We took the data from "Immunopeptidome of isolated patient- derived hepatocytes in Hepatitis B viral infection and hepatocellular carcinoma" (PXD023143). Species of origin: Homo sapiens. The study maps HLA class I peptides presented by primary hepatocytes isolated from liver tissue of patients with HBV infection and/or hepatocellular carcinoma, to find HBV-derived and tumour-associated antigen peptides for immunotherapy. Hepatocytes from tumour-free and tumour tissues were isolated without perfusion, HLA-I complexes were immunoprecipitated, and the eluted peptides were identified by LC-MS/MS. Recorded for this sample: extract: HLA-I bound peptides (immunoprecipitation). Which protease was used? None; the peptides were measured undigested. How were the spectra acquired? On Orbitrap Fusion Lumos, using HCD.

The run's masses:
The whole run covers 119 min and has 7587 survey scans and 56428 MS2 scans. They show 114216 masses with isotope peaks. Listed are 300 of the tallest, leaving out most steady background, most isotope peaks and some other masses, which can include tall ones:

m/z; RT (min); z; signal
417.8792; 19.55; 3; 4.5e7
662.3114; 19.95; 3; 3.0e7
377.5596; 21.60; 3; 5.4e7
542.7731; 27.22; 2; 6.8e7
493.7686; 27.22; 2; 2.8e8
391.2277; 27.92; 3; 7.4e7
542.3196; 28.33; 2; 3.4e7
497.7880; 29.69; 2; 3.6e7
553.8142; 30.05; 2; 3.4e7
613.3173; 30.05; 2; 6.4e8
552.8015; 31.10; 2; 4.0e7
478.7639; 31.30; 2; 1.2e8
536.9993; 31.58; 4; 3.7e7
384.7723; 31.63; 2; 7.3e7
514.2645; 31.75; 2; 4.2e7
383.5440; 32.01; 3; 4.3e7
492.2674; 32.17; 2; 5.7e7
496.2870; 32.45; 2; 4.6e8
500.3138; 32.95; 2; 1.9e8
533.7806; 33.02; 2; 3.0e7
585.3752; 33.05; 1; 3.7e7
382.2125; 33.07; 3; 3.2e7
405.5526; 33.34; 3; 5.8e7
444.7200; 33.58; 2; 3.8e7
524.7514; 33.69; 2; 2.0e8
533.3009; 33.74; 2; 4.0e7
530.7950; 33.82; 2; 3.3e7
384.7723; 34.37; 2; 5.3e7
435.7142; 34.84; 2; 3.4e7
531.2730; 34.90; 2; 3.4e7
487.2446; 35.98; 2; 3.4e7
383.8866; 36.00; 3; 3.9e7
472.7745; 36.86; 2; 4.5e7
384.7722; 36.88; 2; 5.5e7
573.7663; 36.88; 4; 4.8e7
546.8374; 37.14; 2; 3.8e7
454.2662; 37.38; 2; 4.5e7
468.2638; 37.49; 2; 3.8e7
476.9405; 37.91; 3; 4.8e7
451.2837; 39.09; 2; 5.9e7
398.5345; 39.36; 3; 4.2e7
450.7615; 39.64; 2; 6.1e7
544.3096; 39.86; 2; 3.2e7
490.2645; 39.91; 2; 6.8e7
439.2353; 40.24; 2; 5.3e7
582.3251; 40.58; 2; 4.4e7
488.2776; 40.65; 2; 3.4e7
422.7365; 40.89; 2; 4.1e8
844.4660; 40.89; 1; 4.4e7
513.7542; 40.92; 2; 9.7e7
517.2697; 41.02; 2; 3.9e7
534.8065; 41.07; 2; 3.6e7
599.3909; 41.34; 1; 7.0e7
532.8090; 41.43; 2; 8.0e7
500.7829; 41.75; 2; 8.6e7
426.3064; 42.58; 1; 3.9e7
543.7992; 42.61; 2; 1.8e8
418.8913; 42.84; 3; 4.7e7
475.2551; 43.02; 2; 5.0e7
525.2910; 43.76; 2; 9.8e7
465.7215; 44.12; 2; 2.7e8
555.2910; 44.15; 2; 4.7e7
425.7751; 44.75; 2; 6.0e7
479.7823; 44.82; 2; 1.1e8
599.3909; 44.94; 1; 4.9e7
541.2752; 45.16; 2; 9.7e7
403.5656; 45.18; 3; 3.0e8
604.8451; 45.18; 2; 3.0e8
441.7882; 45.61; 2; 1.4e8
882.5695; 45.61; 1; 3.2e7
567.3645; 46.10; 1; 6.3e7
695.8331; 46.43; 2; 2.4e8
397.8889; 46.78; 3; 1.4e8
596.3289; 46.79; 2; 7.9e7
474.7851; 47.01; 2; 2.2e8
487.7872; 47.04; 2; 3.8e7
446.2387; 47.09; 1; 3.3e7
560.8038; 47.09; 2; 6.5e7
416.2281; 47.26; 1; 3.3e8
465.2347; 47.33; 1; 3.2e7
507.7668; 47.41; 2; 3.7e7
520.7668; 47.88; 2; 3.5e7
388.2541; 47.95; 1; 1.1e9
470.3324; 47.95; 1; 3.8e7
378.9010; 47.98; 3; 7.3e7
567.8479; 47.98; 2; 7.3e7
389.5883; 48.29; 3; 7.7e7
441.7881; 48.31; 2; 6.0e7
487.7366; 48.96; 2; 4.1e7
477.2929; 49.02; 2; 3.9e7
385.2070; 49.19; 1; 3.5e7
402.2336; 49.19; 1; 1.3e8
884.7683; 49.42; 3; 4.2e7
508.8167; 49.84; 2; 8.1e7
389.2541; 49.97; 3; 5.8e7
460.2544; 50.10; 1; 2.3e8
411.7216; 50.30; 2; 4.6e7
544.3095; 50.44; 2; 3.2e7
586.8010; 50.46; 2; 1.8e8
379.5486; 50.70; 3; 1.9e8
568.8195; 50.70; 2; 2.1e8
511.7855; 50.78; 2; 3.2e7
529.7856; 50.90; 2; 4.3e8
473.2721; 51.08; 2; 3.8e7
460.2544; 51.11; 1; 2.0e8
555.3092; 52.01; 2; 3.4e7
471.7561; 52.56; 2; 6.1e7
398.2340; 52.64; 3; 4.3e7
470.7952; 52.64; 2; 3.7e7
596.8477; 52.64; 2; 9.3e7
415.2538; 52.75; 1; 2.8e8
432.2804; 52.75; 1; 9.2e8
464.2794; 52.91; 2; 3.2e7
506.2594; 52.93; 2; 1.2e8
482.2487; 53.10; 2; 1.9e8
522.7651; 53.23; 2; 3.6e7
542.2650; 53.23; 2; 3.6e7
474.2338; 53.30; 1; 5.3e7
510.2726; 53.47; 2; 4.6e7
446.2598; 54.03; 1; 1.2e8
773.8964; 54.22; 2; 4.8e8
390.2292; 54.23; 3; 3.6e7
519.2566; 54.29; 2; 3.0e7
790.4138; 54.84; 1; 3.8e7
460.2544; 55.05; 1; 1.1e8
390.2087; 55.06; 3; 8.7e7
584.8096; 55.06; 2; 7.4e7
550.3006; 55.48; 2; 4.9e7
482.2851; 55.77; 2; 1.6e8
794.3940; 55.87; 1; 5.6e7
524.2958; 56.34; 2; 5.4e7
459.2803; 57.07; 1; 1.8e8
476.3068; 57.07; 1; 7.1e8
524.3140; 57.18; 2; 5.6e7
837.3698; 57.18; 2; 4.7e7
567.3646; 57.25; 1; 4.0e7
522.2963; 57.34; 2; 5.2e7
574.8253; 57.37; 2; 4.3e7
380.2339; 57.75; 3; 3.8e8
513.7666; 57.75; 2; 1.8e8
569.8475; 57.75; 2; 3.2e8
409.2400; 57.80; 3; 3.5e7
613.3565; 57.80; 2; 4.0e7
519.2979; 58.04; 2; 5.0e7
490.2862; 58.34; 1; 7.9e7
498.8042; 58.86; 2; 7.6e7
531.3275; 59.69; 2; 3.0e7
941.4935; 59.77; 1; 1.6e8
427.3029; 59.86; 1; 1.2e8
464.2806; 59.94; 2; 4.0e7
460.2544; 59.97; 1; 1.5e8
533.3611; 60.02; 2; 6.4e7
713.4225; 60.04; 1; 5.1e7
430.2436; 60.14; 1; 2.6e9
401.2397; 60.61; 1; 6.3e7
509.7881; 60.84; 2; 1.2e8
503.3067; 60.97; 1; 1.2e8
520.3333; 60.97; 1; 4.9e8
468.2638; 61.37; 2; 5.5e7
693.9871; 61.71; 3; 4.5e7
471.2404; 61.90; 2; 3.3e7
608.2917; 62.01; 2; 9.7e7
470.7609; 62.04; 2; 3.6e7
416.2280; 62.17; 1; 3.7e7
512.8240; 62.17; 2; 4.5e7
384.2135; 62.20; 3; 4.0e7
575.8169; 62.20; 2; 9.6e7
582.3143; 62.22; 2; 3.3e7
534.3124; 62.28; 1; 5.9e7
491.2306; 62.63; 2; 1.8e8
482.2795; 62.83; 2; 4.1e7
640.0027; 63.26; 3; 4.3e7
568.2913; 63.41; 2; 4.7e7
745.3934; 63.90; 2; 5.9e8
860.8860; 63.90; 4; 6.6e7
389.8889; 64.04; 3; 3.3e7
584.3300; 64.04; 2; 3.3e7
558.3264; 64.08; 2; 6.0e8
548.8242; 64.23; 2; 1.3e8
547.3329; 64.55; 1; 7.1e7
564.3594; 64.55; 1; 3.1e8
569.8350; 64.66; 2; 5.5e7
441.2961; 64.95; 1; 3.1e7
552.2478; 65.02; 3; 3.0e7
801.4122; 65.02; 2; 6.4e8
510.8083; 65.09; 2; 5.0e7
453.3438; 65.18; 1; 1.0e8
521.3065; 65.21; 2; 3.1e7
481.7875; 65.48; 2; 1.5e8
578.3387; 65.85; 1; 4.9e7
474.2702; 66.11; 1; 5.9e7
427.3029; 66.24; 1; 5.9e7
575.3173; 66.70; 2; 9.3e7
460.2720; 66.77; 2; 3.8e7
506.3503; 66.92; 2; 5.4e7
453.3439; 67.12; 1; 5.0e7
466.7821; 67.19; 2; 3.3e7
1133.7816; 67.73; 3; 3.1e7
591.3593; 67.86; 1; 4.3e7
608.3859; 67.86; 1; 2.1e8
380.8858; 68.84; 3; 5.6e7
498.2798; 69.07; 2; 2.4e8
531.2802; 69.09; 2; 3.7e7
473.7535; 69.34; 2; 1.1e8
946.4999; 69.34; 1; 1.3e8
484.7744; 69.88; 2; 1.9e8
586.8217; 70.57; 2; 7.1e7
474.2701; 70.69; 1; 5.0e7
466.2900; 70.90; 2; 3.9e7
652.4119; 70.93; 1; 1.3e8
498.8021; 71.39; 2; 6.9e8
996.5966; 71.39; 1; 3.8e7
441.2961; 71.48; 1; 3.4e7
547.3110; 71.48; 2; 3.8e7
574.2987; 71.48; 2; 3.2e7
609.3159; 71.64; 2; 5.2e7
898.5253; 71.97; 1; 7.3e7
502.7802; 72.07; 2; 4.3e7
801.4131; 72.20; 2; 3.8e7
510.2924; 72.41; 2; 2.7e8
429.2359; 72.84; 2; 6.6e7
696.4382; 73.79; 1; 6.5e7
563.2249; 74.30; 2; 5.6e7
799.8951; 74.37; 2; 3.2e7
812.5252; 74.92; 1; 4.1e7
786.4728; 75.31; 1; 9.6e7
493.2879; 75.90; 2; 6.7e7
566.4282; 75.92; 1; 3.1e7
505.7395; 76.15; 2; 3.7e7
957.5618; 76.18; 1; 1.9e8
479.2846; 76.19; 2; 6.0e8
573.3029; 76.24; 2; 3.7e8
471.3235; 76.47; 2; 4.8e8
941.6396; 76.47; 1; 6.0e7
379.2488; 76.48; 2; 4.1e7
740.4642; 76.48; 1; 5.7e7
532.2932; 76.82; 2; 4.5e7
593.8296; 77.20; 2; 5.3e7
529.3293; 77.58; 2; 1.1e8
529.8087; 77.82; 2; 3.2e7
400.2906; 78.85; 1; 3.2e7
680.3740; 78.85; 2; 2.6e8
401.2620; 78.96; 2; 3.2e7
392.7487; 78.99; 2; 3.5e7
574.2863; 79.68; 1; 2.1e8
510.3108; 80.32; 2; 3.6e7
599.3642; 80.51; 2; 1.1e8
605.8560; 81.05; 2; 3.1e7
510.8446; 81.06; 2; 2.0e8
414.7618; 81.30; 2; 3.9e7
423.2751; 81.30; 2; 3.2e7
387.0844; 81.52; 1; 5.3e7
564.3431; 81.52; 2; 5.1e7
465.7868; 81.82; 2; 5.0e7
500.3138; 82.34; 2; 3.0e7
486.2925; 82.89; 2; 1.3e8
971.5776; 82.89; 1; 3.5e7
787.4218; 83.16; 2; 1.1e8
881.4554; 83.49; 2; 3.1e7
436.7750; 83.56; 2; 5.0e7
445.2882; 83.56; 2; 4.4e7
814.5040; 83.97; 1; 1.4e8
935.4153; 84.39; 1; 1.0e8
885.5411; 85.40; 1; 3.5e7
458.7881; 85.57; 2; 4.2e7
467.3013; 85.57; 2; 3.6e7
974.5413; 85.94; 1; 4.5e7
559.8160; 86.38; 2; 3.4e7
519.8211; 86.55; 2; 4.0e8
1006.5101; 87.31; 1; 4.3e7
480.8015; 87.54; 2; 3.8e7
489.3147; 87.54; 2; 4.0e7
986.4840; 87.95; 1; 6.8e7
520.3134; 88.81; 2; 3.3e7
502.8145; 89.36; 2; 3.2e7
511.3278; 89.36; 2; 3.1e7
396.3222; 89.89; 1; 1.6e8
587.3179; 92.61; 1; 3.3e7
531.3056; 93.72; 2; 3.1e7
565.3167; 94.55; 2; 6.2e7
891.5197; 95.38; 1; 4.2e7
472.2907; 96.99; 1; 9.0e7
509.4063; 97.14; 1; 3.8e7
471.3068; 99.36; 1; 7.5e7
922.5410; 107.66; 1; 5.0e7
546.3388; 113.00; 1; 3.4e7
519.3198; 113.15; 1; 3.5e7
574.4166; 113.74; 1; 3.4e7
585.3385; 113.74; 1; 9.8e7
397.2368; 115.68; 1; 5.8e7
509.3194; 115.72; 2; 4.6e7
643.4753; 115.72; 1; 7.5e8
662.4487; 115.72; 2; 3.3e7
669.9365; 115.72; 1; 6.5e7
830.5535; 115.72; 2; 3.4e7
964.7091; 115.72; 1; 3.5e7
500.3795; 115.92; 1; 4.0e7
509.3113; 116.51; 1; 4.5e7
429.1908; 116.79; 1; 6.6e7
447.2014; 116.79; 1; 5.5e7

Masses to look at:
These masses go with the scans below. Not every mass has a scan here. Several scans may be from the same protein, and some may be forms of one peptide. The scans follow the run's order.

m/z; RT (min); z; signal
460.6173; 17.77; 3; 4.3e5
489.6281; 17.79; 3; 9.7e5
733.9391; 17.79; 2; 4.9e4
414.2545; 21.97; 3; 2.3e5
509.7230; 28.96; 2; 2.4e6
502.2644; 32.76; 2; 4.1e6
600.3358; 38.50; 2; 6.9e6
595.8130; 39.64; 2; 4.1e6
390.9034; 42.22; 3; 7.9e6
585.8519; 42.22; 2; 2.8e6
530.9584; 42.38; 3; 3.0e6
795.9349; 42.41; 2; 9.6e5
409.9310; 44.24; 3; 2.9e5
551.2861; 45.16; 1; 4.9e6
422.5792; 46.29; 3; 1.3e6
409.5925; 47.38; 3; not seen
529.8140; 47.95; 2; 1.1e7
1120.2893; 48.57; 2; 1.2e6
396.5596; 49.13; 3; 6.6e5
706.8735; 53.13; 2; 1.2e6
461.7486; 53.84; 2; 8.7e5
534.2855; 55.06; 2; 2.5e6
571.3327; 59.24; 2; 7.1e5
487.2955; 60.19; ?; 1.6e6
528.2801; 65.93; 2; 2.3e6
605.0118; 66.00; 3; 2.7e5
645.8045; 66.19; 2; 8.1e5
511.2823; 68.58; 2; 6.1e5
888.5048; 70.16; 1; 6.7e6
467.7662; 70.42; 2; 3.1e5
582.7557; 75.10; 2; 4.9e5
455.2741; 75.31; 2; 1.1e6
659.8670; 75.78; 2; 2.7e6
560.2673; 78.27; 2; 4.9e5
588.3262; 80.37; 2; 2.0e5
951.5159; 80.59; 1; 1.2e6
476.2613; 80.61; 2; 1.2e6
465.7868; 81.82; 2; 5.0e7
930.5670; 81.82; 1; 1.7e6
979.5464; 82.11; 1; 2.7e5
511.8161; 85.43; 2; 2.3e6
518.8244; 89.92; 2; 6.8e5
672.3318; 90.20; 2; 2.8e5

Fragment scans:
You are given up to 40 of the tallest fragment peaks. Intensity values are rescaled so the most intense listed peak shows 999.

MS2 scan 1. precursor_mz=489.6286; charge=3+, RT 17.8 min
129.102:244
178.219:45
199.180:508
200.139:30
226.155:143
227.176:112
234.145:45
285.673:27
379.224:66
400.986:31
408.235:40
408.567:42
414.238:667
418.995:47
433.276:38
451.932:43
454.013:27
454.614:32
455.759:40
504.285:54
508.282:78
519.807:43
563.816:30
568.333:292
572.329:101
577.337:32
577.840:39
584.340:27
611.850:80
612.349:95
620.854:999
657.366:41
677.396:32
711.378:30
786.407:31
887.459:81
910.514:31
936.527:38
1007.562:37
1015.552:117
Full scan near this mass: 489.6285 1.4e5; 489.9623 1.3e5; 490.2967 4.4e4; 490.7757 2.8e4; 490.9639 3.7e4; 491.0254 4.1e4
Call: LLPKKTESHKAKS [99%]
From: Histone H2A type 2-C (H2AC20, Q16777)
Assigned peaks: 234.145 is y2, 433.276 is y4, 285.673 is y5++, 657.366 is y6, 786.407 is y7, 887.459 is y8, 1015.552 is y9, 508.282 is y9++, 572.329 is y10++, 620.854 is y11++, 414.238 is y11+++, 677.396 is y12++, 451.932 is y12+++, 227.176 is b2, 563.816 is y10-NH3++, 611.850 is y11-H2O++, 199.180 is a2, 200.139 is internal KA, 226.155 is internal PK, 584.340 is internal PKKTE, 612.349 is y11-H2O++ iso1

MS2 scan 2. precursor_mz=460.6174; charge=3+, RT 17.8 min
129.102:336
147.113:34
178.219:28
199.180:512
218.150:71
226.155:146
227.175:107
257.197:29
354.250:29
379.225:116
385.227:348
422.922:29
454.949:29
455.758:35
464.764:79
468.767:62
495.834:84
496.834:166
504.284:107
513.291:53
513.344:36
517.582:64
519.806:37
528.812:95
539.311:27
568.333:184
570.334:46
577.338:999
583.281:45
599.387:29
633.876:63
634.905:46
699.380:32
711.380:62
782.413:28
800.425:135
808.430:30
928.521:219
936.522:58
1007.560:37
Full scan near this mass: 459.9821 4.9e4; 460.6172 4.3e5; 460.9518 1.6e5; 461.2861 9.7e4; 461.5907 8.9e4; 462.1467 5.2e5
Compared with scan 1, this peptide measures about 87.03 Da lighter. Recurring here: that scan's b2. Moved by the same mass: that scan's y2 to 147.113 (y1 here), y6 to 570.334 (y5 here), y7 to 699.380 (y6 here), y8 to 800.425 (y7 here), y9 to 928.521 (y8 here).
Call: LLPKKTESHKAK [99%]
From: Histone H2A type 2-C (H2AC20, Q16777)
Assigned peaks: 147.113 is y1, 218.150 is y2, 570.334 is y5, 699.380 is y6, 800.425 is y7, 928.521 is y8, 464.764 is y8++, 528.812 is y9++, 577.338 is y10++, 385.227 is y10+++, 633.876 is y11++, 422.922 is y11+++, 227.175 is b2, 129.102 is y1-H2O, 782.413 is y7-H2O, 455.758 is y8-H2O++, 519.806 is y9-H2O++, 568.333 is y10-H2O++, 199.180 is a2, 226.155 is internal PK, 257.197 is internal KK, 354.250 is internal PKK

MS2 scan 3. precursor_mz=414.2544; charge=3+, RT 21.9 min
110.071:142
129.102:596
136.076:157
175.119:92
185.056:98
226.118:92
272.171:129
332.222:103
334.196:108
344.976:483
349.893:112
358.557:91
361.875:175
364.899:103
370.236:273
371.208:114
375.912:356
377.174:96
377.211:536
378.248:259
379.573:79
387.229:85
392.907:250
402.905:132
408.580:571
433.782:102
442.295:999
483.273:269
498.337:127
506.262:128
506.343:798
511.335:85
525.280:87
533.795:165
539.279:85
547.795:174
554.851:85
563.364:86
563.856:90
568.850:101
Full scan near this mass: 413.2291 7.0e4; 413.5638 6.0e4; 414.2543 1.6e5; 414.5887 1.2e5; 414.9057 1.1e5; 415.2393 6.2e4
Call: DNKKTRIIPR [99%]
From: Histone H2A type 2-C (H2AC20, Q16777) (or a close relative)
Assigned peaks: 175.119 is y1, 272.171 is y2, 498.337 is y4, 378.248 is y6++, 442.295 is y7++, 506.343 is y8++, 563.364 is y9++, 375.912 is y9+++, 433.782 is y7-NH3++, 554.851 is y9-NH3++, 408.580 is parent-NH3+++

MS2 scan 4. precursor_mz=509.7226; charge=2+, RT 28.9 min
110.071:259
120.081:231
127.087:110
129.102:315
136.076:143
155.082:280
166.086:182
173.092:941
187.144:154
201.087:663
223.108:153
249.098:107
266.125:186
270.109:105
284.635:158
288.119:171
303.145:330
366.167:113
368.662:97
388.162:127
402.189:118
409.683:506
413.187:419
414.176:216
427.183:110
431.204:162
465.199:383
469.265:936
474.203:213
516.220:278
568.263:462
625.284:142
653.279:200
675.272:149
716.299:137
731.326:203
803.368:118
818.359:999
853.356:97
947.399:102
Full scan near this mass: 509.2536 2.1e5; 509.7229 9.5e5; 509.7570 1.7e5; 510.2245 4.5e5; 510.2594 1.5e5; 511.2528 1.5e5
Call: AESYHQHF [99%]
From: Tumor necrosis factor alpha-induced protein 2 (TNFAIP2, Q03169)
Assigned peaks: 166.086 is y1, 303.145 is y2, 431.204 is y3, 568.263 is y4, 284.635 is y4++, 731.326 is y5, 366.167 is y5++, 818.359 is y6, 409.683 is y6++, 947.399 is y7, 474.203 is y7++, 201.087 is b2, 288.119 is b3, 716.299 is b6, 853.356 is b7, 427.183 is b7++, 414.176 is y3-NH3, 465.199 is y7-H2O++, 270.109 is b3-H2O, 173.092 is a2, 266.125 is internal HQ, 388.162 is internal SYH, 516.220 is internal SYHQ, 110.071 is imm(H), 120.081 is imm(F), 136.076 is imm(Y)

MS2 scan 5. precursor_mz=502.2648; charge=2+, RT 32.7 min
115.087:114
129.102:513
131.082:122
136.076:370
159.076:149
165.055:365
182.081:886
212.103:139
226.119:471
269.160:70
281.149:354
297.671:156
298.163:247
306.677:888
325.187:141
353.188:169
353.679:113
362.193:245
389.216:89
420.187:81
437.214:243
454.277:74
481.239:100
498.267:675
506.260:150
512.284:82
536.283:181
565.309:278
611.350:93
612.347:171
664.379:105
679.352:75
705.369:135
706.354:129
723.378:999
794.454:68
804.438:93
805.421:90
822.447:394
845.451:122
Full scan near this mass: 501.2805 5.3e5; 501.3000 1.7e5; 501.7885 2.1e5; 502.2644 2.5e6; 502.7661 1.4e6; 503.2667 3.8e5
Call: GTKPNPQVY [99%]
From: 2'-5'-oligoadenylate synthase 3 (OAS3, Q9Y6K5)
Assigned peaks: 182.081 is y1, 281.149 is y2, 506.260 is y4, 845.451 is y7, 159.076 is b2, 498.267 is b5, 298.163 is b6++, 723.378 is b7, 362.193 is b7++, 822.447 is b8, 269.160 is b3-H2O, 481.239 is b5-NH3, 705.369 is b7-H2O, 706.354 is b7-NH3, 353.188 is b7-H2O++, 353.679 is b7-NH3++, 804.438 is b8-H2O, 805.421 is b8-NH3, 131.082 is a2, 794.454 is a8, 212.103 is internal PN, 226.119 is internal PQ, 325.187 is internal PQV, 437.214 is internal PNPQ, 536.283 is internal PNPQV, 136.076 is imm(Y)

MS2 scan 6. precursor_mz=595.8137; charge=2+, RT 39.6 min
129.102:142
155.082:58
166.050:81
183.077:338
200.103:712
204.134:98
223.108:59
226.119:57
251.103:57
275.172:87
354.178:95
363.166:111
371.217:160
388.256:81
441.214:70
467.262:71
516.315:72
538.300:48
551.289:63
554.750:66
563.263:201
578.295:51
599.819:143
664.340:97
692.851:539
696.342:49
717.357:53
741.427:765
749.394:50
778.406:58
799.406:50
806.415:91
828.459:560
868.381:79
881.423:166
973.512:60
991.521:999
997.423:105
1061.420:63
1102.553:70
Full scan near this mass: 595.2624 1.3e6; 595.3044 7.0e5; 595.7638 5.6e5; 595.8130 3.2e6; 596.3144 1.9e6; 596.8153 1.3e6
Call: AQYSPQQLAGK [99%]
From: Hydroxymethylglutaryl-CoA synthase, cytoplasmic (HMGCS1, Q01581)
Assigned peaks: 204.134 is y2, 275.172 is y3, 388.256 is y4, 516.315 is y5, 741.427 is y7, 371.217 is y7++, 828.459 is y8, 991.521 is y9, 200.103 is b2, 363.166 is b3, 129.102 is y1-H2O, 973.512 is y9-H2O, 1102.553 is y10-NH3, 551.289 is y10-H2O++, 183.077 is b2-NH3, 223.108 is internal YS-CO, 226.119 is internal PQ, 251.103 is internal YS, 354.178 is internal PQQ, 467.262 is internal PQQL, 538.300 is internal PQQLA

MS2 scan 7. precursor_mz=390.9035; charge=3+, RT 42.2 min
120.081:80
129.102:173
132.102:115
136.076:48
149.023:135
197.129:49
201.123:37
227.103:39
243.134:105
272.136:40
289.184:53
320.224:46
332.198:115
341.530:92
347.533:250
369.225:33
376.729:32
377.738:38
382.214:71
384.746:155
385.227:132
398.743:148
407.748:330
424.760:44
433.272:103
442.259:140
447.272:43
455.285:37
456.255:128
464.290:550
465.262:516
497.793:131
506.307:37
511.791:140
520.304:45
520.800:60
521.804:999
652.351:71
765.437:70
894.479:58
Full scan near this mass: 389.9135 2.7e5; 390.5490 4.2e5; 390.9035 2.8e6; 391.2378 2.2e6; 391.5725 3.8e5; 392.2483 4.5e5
Call: KDLRRQLEL [99%]
From: Serine-protein kinase ATM (ATM, Q13315)
Assigned peaks: 132.102 is y1, 407.748 is y6++, 464.290 is y7++, 521.804 is y8++, 520.304 is b8++, 243.134 is y2-H2O, 398.743 is y6-H2O++, 455.285 is y7-H2O++, 227.103 is b2-NH3, 447.272 is b7-NH3++, 511.791 is b8-NH3++, 385.227 is parent-NH3+++

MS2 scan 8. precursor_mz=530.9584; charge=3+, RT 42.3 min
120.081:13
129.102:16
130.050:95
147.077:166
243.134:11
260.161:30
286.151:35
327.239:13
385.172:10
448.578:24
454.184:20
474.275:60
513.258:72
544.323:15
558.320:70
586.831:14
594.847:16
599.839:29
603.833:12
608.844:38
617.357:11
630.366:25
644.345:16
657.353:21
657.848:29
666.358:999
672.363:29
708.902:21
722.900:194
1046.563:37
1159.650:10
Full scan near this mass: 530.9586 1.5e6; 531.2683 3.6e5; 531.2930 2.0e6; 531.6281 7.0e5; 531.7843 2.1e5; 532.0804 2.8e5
Call: REPPPRTLPATDLQ [90%]
From: N-acetylmuramoyl-L-alanine amidase (PGLYRP2, Q96PD5)
Assigned peaks: 147.077 is y1, 260.161 is y2, 286.151 is b2, 474.275 is b8++, 558.320 is b10++, 608.844 is b11++, 666.358 is b12++, 722.900 is b13++, 130.050 is y1-NH3, 243.134 is y2-NH3, 599.839 is b11-H2O++, 657.353 is b12-H2O++, 657.848 is b12-NH3++, 385.172 is internal PATD

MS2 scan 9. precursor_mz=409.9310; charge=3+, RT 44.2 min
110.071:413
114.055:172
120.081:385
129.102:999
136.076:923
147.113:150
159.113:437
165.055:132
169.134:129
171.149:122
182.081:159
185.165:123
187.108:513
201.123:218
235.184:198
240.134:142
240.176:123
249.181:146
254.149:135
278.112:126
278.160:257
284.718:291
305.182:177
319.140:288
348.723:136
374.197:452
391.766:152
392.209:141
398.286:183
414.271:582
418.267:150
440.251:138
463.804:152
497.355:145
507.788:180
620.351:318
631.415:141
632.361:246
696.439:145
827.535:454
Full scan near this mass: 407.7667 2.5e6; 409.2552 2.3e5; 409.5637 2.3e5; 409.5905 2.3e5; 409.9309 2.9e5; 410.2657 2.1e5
Call: RLKVVDVIGTK [90%]
From: cAMP-dependent protein kinase type II-beta regulatory subunit (PRKAR2B, P31323)
Assigned peaks: 147.113 is y1, 305.182 is y3, 418.267 is y4, 632.361 is y6, 398.286 is b3, 497.355 is b4, 249.181 is b4++, 129.102 is y1-H2O, 201.123 is y4-NH3++, 240.176 is b4-H2O++

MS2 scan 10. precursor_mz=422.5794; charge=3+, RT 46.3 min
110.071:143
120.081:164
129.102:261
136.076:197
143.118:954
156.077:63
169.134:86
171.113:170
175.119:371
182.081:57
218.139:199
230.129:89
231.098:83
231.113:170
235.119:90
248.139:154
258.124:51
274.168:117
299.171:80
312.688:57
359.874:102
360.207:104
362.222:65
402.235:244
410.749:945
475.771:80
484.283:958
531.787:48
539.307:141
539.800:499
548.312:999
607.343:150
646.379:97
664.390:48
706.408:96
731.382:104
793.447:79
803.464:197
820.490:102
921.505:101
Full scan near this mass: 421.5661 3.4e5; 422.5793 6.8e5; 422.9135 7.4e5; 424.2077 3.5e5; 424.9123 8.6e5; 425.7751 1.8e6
Call: GLQFPVGRVHR [99%]
From: Histone H2A type 2-C (H2AC20, Q16777) (or a close relative)
Assigned peaks: 175.119 is y1, 312.688 is y5++, 362.222 is y6++, 820.490 is y7, 410.749 is y7++, 484.283 is y8++, 548.312 is y9++, 171.113 is b2, 299.171 is b3, 607.343 is y5-NH3, 706.408 is y6-NH3, 803.464 is y7-NH3, 402.235 is y7-NH3++, 475.771 is y8-NH3++, 539.800 is y9-NH3++, 143.118 is a2, 646.379 is internal PVGRVH, 110.071 is imm(H), 120.081 is imm(F)

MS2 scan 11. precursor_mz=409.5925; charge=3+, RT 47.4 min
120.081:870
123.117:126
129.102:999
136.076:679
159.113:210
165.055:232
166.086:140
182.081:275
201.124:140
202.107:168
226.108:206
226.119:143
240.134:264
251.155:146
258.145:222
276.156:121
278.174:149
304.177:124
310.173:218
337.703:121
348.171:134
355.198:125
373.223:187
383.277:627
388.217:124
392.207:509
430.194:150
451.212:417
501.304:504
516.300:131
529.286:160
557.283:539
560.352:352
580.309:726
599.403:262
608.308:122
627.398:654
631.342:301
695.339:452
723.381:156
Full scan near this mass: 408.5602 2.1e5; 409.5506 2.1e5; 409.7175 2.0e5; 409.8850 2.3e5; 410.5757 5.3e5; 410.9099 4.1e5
Call: RLIPFVPKEK [90%]
From: HHIP-like protein 1 (HHIPL1, Q96JK4)
Assigned peaks: 276.156 is y2, 501.304 is y4, 251.155 is y4++, 383.277 is b3, 627.398 is b5, 129.102 is y1-H2O, 258.145 is y2-H2O, 599.403 is a5, 355.198 is internal PKE, 120.081 is imm(F)

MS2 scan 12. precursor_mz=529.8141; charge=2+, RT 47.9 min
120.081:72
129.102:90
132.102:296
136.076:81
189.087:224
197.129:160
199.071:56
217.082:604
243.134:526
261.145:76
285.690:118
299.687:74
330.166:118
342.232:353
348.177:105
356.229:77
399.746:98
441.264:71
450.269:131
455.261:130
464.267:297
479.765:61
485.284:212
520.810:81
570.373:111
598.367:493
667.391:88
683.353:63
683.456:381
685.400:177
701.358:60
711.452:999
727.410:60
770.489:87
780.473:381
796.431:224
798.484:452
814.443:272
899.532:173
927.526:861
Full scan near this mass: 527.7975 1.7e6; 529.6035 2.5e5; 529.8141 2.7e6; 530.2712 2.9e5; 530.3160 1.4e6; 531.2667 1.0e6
Call: KRAEIISEI [99%]
From: 2'-5'-oligoadenylate synthase 3 (OAS3, Q9Y6K5)
Assigned peaks: 132.102 is y1, 261.145 is y2, 348.177 is y3, 485.284 is b4, 598.367 is b5, 299.687 is b5++, 711.452 is b6, 356.229 is b6++, 798.484 is b7, 399.746 is b7++, 927.526 is b8, 464.267 is b8++, 243.134 is y2-H2O, 330.166 is y3-H2O, 780.473 is b7-H2O, 455.261 is b8-H2O++, 570.373 is a5, 683.456 is a6, 770.489 is a7, 899.532 is a8, 520.810 is parent-H2O++, 189.087 is internal SE-CO, 199.071 is internal SE-H2O, 217.082 is internal SE

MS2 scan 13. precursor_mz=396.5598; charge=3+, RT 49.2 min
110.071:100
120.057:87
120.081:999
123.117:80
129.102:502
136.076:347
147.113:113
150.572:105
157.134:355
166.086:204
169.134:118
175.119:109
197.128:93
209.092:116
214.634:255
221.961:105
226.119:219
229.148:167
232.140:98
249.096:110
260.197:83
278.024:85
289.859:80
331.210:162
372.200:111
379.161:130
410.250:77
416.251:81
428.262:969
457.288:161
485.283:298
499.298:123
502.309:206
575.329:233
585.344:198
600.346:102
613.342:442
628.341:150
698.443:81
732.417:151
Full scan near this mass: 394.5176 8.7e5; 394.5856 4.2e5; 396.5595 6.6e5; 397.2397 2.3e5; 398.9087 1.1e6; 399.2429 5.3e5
Call: SRAGLQFPVGR [99%]
From: Histone H2A type 2-C (H2AC20, Q16777) (or a close relative)
Assigned peaks: 175.119 is y1, 232.140 is y2, 331.210 is y3, 428.262 is y4, 214.634 is y4++, 575.329 is y5, 372.200 is b4, 485.283 is b5, 613.342 is b6, 410.250 is y4-H2O, 457.288 is a5, 585.344 is a6, 169.134 is internal PV-CO, 197.128 is internal PV, 120.081 is imm(F)

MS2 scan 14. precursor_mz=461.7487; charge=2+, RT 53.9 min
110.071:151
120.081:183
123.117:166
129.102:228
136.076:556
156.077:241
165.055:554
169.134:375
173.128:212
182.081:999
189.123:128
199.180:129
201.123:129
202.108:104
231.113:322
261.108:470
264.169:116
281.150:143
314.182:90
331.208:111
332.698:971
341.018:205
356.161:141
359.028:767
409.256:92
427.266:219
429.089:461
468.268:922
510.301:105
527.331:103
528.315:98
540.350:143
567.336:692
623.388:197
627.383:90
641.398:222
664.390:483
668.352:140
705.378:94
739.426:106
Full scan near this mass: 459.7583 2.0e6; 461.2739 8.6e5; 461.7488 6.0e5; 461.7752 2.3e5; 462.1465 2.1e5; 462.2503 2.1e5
Call: [Gln->pyro-Glu]-QFPVGRVH [99%]
From: Histone H2A type 2-C (H2AC20, Q16777) (or a close relative)
Assigned peaks: 156.077 is y1, 468.268 is y4, 567.336 is y5, 664.390 is y6, 332.698 is y6++, 356.161 is b3, 668.352 is b6, 231.113 is a2, 110.071 is imm(H), 120.081 is imm(F)

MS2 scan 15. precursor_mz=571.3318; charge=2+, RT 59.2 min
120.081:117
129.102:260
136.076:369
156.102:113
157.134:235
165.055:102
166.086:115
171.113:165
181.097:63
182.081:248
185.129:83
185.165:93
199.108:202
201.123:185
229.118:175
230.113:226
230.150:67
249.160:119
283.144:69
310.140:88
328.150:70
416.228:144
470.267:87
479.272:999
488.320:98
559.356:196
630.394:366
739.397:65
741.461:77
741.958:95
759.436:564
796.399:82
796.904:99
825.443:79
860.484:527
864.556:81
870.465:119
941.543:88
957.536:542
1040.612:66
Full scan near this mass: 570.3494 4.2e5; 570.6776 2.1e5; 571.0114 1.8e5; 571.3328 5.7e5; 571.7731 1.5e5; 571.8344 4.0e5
Call: ALPTEAALRTV [99%]
From: N-acetylmuramoyl-L-alanine amidase (PGLYRP2, Q96PD5)
Assigned peaks: 488.320 is y4, 559.356 is y5, 630.394 is y6, 759.436 is y7, 860.484 is y8, 957.536 is y9, 479.272 is y9++, 185.129 is b2, 201.123 is y2-H2O, 470.267 is y9-H2O++, 157.134 is a2, 171.113 is internal PT-CO, 181.097 is internal PT-H2O, 199.108 is internal PT, 310.140 is internal PTE-H2O, 328.150 is internal PTE

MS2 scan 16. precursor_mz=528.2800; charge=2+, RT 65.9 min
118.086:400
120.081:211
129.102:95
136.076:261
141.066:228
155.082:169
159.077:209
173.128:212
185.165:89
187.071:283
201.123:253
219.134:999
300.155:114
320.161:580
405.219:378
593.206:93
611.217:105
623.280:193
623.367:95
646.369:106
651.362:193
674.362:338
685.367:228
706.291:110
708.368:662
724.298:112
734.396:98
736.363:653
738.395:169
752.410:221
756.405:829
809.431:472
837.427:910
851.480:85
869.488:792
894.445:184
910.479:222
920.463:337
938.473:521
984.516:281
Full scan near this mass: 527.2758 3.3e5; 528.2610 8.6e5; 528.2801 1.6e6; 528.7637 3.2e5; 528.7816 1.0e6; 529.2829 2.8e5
Call: ADLARFYTV [99%]
From: Ribosomal protein S6 kinase delta-1 (RPS6KC1, Q96S38)
Assigned peaks: 118.086 is y1, 219.134 is y2, 685.367 is y5, 756.405 is y6, 869.488 is y7, 984.516 is y8, 187.071 is b2, 300.155 is b3, 674.362 is b6, 837.427 is b7, 938.473 is b8, 201.123 is y2-H2O, 738.395 is y6-H2O, 851.480 is y7-H2O, 920.463 is b8-H2O, 159.077 is a2, 646.369 is a6, 809.431 is a7, 910.479 is a8, 120.081 is imm(F), 136.076 is imm(Y)

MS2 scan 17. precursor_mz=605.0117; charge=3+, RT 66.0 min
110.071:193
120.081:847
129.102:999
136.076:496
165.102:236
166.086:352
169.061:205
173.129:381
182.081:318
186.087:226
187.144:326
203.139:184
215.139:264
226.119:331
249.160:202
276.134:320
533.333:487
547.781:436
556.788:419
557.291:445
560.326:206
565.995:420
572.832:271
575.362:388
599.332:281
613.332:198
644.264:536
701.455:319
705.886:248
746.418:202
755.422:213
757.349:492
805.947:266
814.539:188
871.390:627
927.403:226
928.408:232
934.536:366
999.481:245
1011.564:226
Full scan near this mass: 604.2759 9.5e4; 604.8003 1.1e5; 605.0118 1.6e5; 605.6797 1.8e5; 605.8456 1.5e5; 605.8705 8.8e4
Call: RNDEELNKLLGKVTIA [99%]
From: Histone H2A type 2-C (H2AC20, Q16777) (or a close relative)
Assigned peaks: 203.139 is y2, 701.455 is y7, 814.539 is y8, 644.264 is b5, 757.349 is b6, 871.390 is b7, 999.481 is b8, 556.788 is b9++, 613.332 is b10++, 705.886 is b12++, 755.422 is b13++, 805.947 is b14++, 547.781 is b9-H2O++, 746.418 is b13-H2O++, 599.332 is parent-NH3+++, 557.291 is b9++ iso1

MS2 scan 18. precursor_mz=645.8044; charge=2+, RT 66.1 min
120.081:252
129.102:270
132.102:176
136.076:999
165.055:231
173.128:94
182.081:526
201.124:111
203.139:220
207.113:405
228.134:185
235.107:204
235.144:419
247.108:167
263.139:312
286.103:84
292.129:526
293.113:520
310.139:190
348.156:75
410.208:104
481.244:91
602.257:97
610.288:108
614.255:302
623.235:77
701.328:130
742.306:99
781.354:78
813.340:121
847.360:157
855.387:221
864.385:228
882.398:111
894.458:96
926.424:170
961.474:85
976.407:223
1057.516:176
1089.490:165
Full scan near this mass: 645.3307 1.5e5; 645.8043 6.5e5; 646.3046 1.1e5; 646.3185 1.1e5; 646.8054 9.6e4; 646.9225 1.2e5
Call: YVFAENGTVQY [99%]
From: Phosphomannomutase 1 (PMM1, Q92871)
Assigned peaks: 182.081 is y1, 310.139 is y2, 263.139 is b2, 410.208 is b3, 481.244 is b4, 610.288 is b5, 781.354 is b7, 882.398 is b8, 292.129 is y2-H2O, 293.113 is y2-NH3, 864.385 is b8-H2O, 235.144 is a2, 173.128 is internal TV-CO, 201.124 is internal TV, 228.134 is internal VQ, 348.156 is internal FAE, 120.081 is imm(F), 136.076 is imm(Y)
Apparently also in the isolation window: YAYDGKDYIAL/2 at m/z 646.32, with 132.102 is y1, 203.139 is y2, 235.107 is b2, 813.340 is b7, 894.458 is y8, 976.407 is b8, 1057.516 is y9, 1089.490 is b9

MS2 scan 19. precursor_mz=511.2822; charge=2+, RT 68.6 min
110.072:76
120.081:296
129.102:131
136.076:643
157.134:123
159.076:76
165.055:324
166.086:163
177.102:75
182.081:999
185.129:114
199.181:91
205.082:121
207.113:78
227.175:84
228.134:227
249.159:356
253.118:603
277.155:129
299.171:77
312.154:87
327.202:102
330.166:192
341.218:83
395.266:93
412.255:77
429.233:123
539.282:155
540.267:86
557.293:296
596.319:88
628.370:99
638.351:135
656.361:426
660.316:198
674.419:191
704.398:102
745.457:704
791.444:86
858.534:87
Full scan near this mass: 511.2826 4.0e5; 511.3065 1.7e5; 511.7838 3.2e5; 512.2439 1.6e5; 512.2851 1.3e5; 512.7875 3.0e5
Call: VQVTEVIAY [99%]
From: C-C chemokine receptor type 1 (CCR1, P32246)
Assigned peaks: 182.081 is y1, 253.118 is y2, 228.134 is b2, 327.202 is b3, 557.293 is b5, 656.361 is b6, 539.282 is b5-H2O, 540.267 is b5-NH3, 638.351 is b6-H2O, 628.370 is a6, 157.134 is internal IA-CO, 185.129 is internal IA, 312.154 is internal VTE-H2O, 330.166 is internal VTE, 429.233 is internal VTEV, 136.076 is imm(Y)

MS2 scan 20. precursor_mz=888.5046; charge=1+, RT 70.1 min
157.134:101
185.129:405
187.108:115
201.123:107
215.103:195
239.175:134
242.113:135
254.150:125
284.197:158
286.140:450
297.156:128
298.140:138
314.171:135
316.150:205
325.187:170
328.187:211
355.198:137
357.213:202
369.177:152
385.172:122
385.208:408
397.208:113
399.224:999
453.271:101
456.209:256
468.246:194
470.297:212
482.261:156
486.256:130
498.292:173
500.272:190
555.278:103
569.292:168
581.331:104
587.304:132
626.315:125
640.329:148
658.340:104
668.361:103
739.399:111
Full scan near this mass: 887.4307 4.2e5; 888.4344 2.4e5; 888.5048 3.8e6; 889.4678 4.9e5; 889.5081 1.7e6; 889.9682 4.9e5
Call: IAVDVTSAL [55%]; alternatively DAVLSLSAL [45%]
The evidence is split between these peptides.
From: fMet-Leu-Phe receptor (FPR1, P21462), if the peptide is right
Assigned peaks, assuming the first: 185.129 is b2, 284.197 is b3, 399.224 is b4, 498.292 is b5, 587.304 is y6-H2O, 581.331 is b6-H2O, 668.361 is b7-H2O, 739.399 is b8-H2O, 157.134 is a2, 470.297 is a5, 286.140 is internal AVD, 298.140 is internal DVT-H2O, 314.171 is internal VDV, 316.150 is internal DVT, 385.208 is internal AVDV

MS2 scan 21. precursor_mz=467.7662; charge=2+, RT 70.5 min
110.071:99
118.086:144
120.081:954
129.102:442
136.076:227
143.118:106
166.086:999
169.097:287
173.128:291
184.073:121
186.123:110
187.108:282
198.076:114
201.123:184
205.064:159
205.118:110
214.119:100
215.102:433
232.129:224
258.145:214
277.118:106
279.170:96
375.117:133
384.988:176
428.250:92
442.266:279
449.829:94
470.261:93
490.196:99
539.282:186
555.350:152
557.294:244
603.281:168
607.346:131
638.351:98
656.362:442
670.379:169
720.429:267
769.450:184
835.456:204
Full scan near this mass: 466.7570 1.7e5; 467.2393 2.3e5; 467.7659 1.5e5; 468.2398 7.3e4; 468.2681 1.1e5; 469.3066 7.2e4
Call: VDLKAELF [90%]
From: Coiled-coil domain-containing protein 174 (CCDC174, Q6PII3)
Assigned peaks: 166.086 is y1, 279.170 is y2, 607.346 is y5, 720.429 is y6, 835.456 is y7, 215.102 is b2, 656.362 is b6, 769.450 is b7, 638.351 is b6-H2O, 187.108 is a2, 428.250 is internal DLKA, 442.266 is internal LKAE, 120.081 is imm(F)

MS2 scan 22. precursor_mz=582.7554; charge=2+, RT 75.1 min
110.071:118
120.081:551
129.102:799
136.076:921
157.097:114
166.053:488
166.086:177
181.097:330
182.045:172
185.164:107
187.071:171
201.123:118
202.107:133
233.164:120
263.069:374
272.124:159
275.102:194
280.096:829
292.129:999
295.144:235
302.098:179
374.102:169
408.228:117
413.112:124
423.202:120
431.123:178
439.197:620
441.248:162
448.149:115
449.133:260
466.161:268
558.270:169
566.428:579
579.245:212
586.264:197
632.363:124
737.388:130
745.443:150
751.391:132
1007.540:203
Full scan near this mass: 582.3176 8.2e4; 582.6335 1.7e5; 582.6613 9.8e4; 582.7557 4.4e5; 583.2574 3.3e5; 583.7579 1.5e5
Call: YQFFIGENM[Oxidation] [99%]
From: Translationally-controlled tumor protein (TPT1, P13693)
Assigned peaks: 166.053 is y1, 280.096 is y2, 466.161 is y4, 579.245 is y5, 292.129 is b2, 439.197 is b3, 586.264 is b4, 263.069 is y2-NH3, 448.149 is y4-H2O, 449.133 is y4-NH3, 275.102 is b2-NH3, 558.270 is a4, 187.071 is internal GE, 295.144 is internal FF, 408.228 is internal FFI, 423.202 is internal QFF, 120.081 is imm(F), 136.076 is imm(Y)
Apparently also in the isolation window: GVDFIDVATKV/2 at m/z 582.32, with 157.097 is b2, 272.124 is b3, 632.363 is y6, 745.443 is y7, 1007.540 is y9

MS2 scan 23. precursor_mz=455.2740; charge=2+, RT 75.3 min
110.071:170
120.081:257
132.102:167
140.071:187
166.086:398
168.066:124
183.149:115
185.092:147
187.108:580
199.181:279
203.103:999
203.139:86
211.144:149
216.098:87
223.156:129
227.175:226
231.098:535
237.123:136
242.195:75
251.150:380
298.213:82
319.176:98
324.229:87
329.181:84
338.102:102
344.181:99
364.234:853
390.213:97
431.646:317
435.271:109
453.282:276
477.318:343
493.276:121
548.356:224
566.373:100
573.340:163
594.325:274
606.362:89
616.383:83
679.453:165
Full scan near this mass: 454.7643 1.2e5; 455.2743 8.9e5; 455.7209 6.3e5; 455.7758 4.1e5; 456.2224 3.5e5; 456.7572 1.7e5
Call: TELIHIAL [99%]
From: All trans-polyprenyl-diphosphate synthase PDSS2 (PDSS2, Q86YH6)
Assigned peaks: 132.102 is y1, 203.139 is y2, 453.282 is y4, 679.453 is y6, 231.098 is b2, 344.181 is b3, 594.325 is b5, 298.213 is y3-H2O, 435.271 is y4-H2O, 203.103 is a2, 364.234 is internal LIH, 477.318 is internal LIHI, 493.276 is internal ELIH, 110.071 is imm(H)

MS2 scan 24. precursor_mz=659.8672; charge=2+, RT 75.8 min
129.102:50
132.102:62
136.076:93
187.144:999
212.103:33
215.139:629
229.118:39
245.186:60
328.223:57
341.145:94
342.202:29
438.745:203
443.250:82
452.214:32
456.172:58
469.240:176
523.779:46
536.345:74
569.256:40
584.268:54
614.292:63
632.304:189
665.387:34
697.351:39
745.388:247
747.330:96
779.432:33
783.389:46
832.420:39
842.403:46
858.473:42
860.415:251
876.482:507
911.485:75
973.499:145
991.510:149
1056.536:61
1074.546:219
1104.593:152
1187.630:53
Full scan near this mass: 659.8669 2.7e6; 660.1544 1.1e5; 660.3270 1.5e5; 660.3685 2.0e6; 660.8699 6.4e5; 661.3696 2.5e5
Call: TLLDPNEKYLL [99%]
From: NADH-cytochrome b5 reductase 1 (CYB5R1, Q9UHQ9)
Assigned peaks: 132.102 is y1, 245.186 is y2, 536.345 is y4, 665.387 is y5, 779.432 is y6, 876.482 is y7, 438.745 is y7++, 991.510 is y8, 1104.593 is y9, 215.139 is b2, 328.223 is b3, 443.250 is b4, 783.389 is b7, 911.485 is b8, 1074.546 is b9, 1187.630 is b10, 858.473 is y7-H2O, 973.499 is y8-H2O, 1056.536 is b9-H2O, 187.144 is a2, 212.103 is internal PN, 229.118 is internal LD, 341.145 is internal PNE, 342.202 is internal LLD, 456.172 is internal DPNE, 469.240 is internal PNEK, 632.304 is internal PNEKY, 745.388 is internal PNEKYL, 136.076 is imm(Y)

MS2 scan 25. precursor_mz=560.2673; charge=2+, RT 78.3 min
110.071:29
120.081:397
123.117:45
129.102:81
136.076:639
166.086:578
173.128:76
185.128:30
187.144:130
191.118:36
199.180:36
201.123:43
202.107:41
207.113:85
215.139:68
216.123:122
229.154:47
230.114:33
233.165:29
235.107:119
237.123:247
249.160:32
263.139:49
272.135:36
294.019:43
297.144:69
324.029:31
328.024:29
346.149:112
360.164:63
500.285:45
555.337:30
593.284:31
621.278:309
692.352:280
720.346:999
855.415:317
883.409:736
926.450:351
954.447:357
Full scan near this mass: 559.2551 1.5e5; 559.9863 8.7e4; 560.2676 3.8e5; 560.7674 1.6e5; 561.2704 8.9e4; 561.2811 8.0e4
Call: RDWYVYAF [99%]
From: Nuclear cap-binding protein subunit 1 (NCBP1, Q09161)
Assigned peaks: 166.086 is y1, 237.123 is y2, 272.135 is b2, 621.278 is b4, 720.346 is b5, 883.409 is b6, 954.447 is b7, 593.284 is a4, 692.352 is a5, 855.415 is a6, 926.450 is a7, 207.113 is internal YA-CO, 235.107 is internal YA, 263.139 is internal YV, 120.081 is imm(F), 136.076 is imm(Y)

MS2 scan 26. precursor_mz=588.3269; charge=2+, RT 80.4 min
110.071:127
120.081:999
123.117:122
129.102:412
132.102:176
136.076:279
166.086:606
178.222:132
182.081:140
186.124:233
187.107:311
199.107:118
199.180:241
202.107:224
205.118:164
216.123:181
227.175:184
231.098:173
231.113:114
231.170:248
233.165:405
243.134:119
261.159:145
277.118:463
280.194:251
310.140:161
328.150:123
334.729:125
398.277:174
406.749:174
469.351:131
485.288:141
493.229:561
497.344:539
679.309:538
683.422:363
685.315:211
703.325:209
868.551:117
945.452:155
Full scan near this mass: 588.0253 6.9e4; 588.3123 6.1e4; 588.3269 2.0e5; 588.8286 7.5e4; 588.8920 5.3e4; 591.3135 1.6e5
Call: GKVLVWPTEF [99%]
From: UDP-glucuronosyltransferase 2B4 (UGT2B4, P06133)
Assigned peaks: 166.086 is y1, 493.229 is y4, 679.309 is y5, 186.124 is b2, 398.277 is b4, 497.344 is b5, 683.422 is b6, 277.118 is y2-H2O, 469.351 is a5, 199.107 is internal PT, 231.098 is internal TE, 310.140 is internal PTE-H2O, 328.150 is internal PTE, 120.081 is imm(F)

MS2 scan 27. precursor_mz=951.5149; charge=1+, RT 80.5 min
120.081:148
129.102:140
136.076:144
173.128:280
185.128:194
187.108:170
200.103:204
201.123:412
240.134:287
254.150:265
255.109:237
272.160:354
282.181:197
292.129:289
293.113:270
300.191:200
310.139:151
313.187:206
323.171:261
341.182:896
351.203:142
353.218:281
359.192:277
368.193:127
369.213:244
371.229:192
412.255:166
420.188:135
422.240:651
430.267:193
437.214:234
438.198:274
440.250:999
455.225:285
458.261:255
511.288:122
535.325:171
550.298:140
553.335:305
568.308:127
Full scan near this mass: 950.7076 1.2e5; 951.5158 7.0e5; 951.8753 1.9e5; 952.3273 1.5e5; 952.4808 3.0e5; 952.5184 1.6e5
Call: SLASVLAQY [99%]
From: Hydroxymethylglutaryl-CoA synthase, cytoplasmic (HMGCS1, Q01581)
Assigned peaks: 310.139 is y2, 201.123 is b2, 272.160 is b3, 359.192 is b4, 458.261 is b5, 292.129 is y2-H2O, 341.182 is b4-H2O, 440.250 is b5-H2O, 553.335 is b6-H2O, 173.128 is a2, 430.267 is a5, 282.181 is internal SVL-H2O, 300.191 is internal SVL, 313.187 is internal LAQ, 371.229 is internal LASV, 412.255 is internal VLAQ, 136.076 is imm(Y)

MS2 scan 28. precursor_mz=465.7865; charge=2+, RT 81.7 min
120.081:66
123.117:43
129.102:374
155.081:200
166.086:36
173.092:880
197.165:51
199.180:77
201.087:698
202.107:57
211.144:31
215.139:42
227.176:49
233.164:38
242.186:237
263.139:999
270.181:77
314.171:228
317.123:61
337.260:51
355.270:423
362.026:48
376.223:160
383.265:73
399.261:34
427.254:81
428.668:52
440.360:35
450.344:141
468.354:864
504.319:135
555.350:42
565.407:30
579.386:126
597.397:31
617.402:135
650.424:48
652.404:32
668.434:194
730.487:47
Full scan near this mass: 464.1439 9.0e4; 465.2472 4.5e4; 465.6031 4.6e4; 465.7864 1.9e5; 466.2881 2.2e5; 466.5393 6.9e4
Call: AELLKIPF [99%]
From: UDP-glucuronosyltransferase 2B4 (UGT2B4, P06133)
Assigned peaks: 166.086 is y1, 263.139 is y2, 376.223 is y3, 504.319 is y4, 617.402 is y5, 730.487 is y6, 201.087 is b2, 314.171 is b3, 427.254 is b4, 555.350 is b5, 668.434 is b6, 650.424 is b6-H2O, 173.092 is a2, 399.261 is a4, 199.180 is internal LL-CO, 211.144 is internal IP, 227.176 is internal LL, 242.186 is internal LK, 355.270 is internal LLK, 468.354 is internal LLKI, 120.081 is imm(F)

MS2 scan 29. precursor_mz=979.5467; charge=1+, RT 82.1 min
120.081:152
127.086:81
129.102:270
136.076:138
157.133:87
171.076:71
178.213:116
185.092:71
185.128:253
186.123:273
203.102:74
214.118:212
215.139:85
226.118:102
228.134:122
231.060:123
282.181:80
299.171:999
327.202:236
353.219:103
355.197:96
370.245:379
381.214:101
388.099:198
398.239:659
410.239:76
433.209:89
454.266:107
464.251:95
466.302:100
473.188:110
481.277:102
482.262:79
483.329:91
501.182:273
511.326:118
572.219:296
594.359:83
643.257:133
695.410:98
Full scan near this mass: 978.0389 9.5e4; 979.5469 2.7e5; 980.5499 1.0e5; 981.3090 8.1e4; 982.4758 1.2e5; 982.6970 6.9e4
Call: ALNVLTTTF [95%]
From: Integrator complex assembly factor BRAT1 (BRAT1, Q6PJG6)
Assigned peaks: 185.128 is b2, 299.171 is b3, 398.239 is b4, 511.326 is b5, 381.214 is b4-NH3, 594.359 is b6-H2O, 695.410 is b7-H2O, 157.133 is a2, 370.245 is a4, 483.329 is a5, 327.202 is internal LNV, 120.081 is imm(F)

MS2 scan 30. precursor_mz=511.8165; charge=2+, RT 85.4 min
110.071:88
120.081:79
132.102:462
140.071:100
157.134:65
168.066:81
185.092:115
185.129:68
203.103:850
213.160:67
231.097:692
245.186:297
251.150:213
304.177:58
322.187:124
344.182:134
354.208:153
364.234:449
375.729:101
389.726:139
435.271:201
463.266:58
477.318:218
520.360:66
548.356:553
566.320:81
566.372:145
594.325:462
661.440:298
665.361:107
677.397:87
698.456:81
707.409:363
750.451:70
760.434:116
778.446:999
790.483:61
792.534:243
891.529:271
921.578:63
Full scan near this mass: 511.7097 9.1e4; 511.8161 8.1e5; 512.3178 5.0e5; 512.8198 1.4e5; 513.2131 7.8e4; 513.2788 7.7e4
Against scan 23, the neutral mass is about 113.09 Da heavier. Recurring here: scan 23's b2, b3, b5 and y1. Moved by the same mass: that scan's y4 to 566.372 (y5 here), y6 to 792.534 (y7 here).
Call: TELIHIALL [99%]
From: All trans-polyprenyl-diphosphate synthase PDSS2 (PDSS2, Q86YH6)
Assigned peaks: 132.102 is y1, 245.186 is y2, 566.372 is y5, 792.534 is y7, 921.578 is y8, 231.097 is b2, 344.182 is b3, 594.325 is b5, 707.409 is b6, 354.208 is b6++, 778.446 is b7, 389.726 is b7++, 891.529 is b8, 760.434 is b7-H2O, 203.103 is a2, 750.451 is a7, 157.134 is internal IA-CO, 185.129 is internal IA, 251.150 is internal IH, 322.187 is internal HIA, 364.234 is internal LIH, 435.271 is internal IHIA, 477.318 is internal LIHI, 110.071 is imm(H)

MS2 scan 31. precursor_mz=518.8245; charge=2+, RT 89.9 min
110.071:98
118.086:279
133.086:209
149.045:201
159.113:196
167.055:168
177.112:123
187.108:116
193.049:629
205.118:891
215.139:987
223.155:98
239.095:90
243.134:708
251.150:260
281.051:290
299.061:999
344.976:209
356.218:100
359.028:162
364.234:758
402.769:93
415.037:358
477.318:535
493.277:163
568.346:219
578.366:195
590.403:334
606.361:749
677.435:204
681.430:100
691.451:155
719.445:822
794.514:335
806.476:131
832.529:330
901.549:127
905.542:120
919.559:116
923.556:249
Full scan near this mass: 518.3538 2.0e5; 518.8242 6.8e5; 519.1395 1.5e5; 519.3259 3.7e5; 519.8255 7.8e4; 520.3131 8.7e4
Call: LELLHILSV [99%]
From: Integrator complex assembly factor BRAT1 (BRAT1, Q6PJG6)
Assigned peaks: 118.086 is y1, 205.118 is y2, 568.346 is y5, 681.430 is y6, 794.514 is y7, 923.556 is y8, 243.134 is b2, 356.218 is b3, 606.361 is b5, 719.445 is b6, 832.529 is b7, 919.559 is b8, 187.108 is y2-H2O, 905.542 is y8-H2O, 901.549 is b8-H2O, 215.139 is a2, 578.366 is a5, 691.451 is a6, 223.155 is internal LH-CO, 251.150 is internal LH, 364.234 is internal LLH, 477.318 is internal LLHI, 493.277 is internal ELLH, 110.071 is imm(H)

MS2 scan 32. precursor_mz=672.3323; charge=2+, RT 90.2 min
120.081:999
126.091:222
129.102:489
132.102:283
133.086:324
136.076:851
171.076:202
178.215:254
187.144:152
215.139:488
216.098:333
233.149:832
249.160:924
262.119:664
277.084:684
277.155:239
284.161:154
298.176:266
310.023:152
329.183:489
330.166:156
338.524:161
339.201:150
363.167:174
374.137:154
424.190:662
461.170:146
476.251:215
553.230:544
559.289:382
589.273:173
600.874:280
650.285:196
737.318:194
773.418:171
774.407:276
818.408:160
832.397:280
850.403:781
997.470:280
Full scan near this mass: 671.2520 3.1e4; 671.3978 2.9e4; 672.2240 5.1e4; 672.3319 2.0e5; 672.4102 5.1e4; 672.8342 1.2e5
Call: YIM[Oxidation]EPSIFNTL [99%]
From: Negative elongation factor C/D (NELFCD, Q8IXH7)
Assigned peaks: 132.102 is y1, 233.149 is y2, 277.155 is b2, 424.190 is b3, 553.230 is b4, 650.285 is b5, 737.318 is b6, 850.403 is b7, 997.470 is b8, 215.139 is y2-H2O, 329.183 is y3-H2O, 330.166 is y3-NH3, 476.251 is y4-H2O, 773.418 is y7-H2O, 774.407 is y7-NH3, 832.397 is b7-H2O, 249.160 is a2, 216.098 is internal NT, 262.119 is internal FN, 277.084 is internal M[Oxidation]E, 298.176 is internal PSI, 363.167 is internal FNT, 374.137 is internal M[Oxidation]EP, 461.170 is internal M[Oxidation]EPS, 559.289 is internal PSIFN, 120.081 is imm(F), 136.076 is imm(Y)

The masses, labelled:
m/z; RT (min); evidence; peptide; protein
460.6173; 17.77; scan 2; LLPKKTESHKAK; H2AC20
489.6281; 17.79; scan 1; LLPKKTESHKAKS; H2AC20
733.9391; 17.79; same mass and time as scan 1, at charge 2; LLPKKTESHKAKS; H2AC20
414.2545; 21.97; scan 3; DNKKTRIIPR; H2AC20 (or a close relative)
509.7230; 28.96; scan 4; AESYHQHF; TNFAIP2
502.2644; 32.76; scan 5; GTKPNPQVY; OAS3
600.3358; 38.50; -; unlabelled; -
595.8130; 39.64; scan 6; AQYSPQQLAGK; HMGCS1
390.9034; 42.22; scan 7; KDLRRQLEL; ATM
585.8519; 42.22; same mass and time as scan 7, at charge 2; KDLRRQLEL; ATM
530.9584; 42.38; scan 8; REPPPRTLPATDLQ; PGLYRP2
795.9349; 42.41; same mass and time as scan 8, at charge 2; REPPPRTLPATDLQ; PGLYRP2
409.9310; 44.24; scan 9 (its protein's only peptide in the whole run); RLKVVDVIGTK; PRKAR2B (rests on one peptide)
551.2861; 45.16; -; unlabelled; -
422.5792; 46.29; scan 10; GLQFPVGRVHR; H2AC20 (or a close relative)
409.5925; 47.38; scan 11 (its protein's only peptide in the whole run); RLIPFVPKEK; HHIPL1 (rests on one peptide)
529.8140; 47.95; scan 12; KRAEIISEI; OAS3
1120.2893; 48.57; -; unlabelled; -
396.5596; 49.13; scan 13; SRAGLQFPVGR; H2AC20 (or a close relative)
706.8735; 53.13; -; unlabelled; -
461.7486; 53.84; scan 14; [Gln->pyro-Glu]-QFPVGRVH; H2AC20 (or a close relative)
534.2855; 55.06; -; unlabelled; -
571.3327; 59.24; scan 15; ALPTEAALRTV; PGLYRP2
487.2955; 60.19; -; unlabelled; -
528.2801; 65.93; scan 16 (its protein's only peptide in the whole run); ADLARFYTV; RPS6KC1 (rests on one peptide)
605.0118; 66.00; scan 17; RNDEELNKLLGKVTIA; H2AC20 (or a close relative)
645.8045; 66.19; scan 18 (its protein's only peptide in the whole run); YVFAENGTVQY; PMM1 (rests on one peptide)
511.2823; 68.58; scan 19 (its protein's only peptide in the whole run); VQVTEVIAY; CCR1 (rests on one peptide)
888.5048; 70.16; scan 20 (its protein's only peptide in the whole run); IAVDVTSAL (uncertain); FPR1, if the peptide is right (rests on one peptide)
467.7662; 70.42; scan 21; VDLKAELF; CCDC174
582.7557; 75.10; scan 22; YQFFIGENM[Oxidation]; TPT1
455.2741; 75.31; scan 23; TELIHIAL; PDSS2
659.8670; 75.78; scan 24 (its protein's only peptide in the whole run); TLLDPNEKYLL; CYB5R1 (rests on one peptide)
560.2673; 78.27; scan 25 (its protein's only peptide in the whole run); RDWYVYAF; NCBP1 (rests on one peptide)
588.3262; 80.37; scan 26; GKVLVWPTEF; UGT2B4
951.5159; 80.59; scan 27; SLASVLAQY; HMGCS1
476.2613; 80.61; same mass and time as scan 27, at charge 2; SLASVLAQY; HMGCS1
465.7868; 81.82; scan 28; AELLKIPF; UGT2B4
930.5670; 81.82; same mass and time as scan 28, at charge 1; AELLKIPF; UGT2B4
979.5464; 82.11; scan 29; ALNVLTTTF; BRAT1
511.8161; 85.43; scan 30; TELIHIALL; PDSS2
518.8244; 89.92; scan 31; LELLHILSV; BRAT1
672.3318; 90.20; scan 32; YIM[Oxidation]EPSIFNTL; NELFCD

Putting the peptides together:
- Scans 1, 2, 3, 10, 13, 14 and 17: 7 peptides of Histone H2A type 2-C (H2AC20, Q16777). These scans cover residues 20-33, 73-82, 89-104 and 116-128 of its 129 residues. 5 of the peptides could also come from a close relative.
- Scans 5 and 12: 2 peptides of 2'-5'-oligoadenylate synthase 3 (OAS3, Q9Y6K5). These scans cover residues 558-566 and 835-843 of its 1087 residues.
- Scans 6 and 27: 2 peptides of Hydroxymethylglutaryl-CoA synthase, cytoplasmic (HMGCS1, Q01581). These scans cover residues 352-368 of its 520 residues.
- Scans 8 and 15: 2 peptides of N-acetylmuramoyl-L-alanine amidase (PGLYRP2, Q96PD5). These scans cover residues 489-499 and 563-576 of its 576 residues.
- Scans 23 and 30: 2 peptides of All trans-polyprenyl-diphosphate synthase PDSS2 (PDSS2, Q86YH6). These scans cover residues 152-160 of its 399 residues.
- Scans 26 and 28: 2 peptides of UDP-glucuronosyltransferase 2B4 (UGT2B4, P06133). These scans cover residues 24-33 and 161-168 of its 528 residues.
- Scans 29 and 31: 2 peptides of Integrator complex assembly factor BRAT1 (BRAT1, Q6PJG6). These scans cover residues 217-225 and 594-602 of its 821 residues.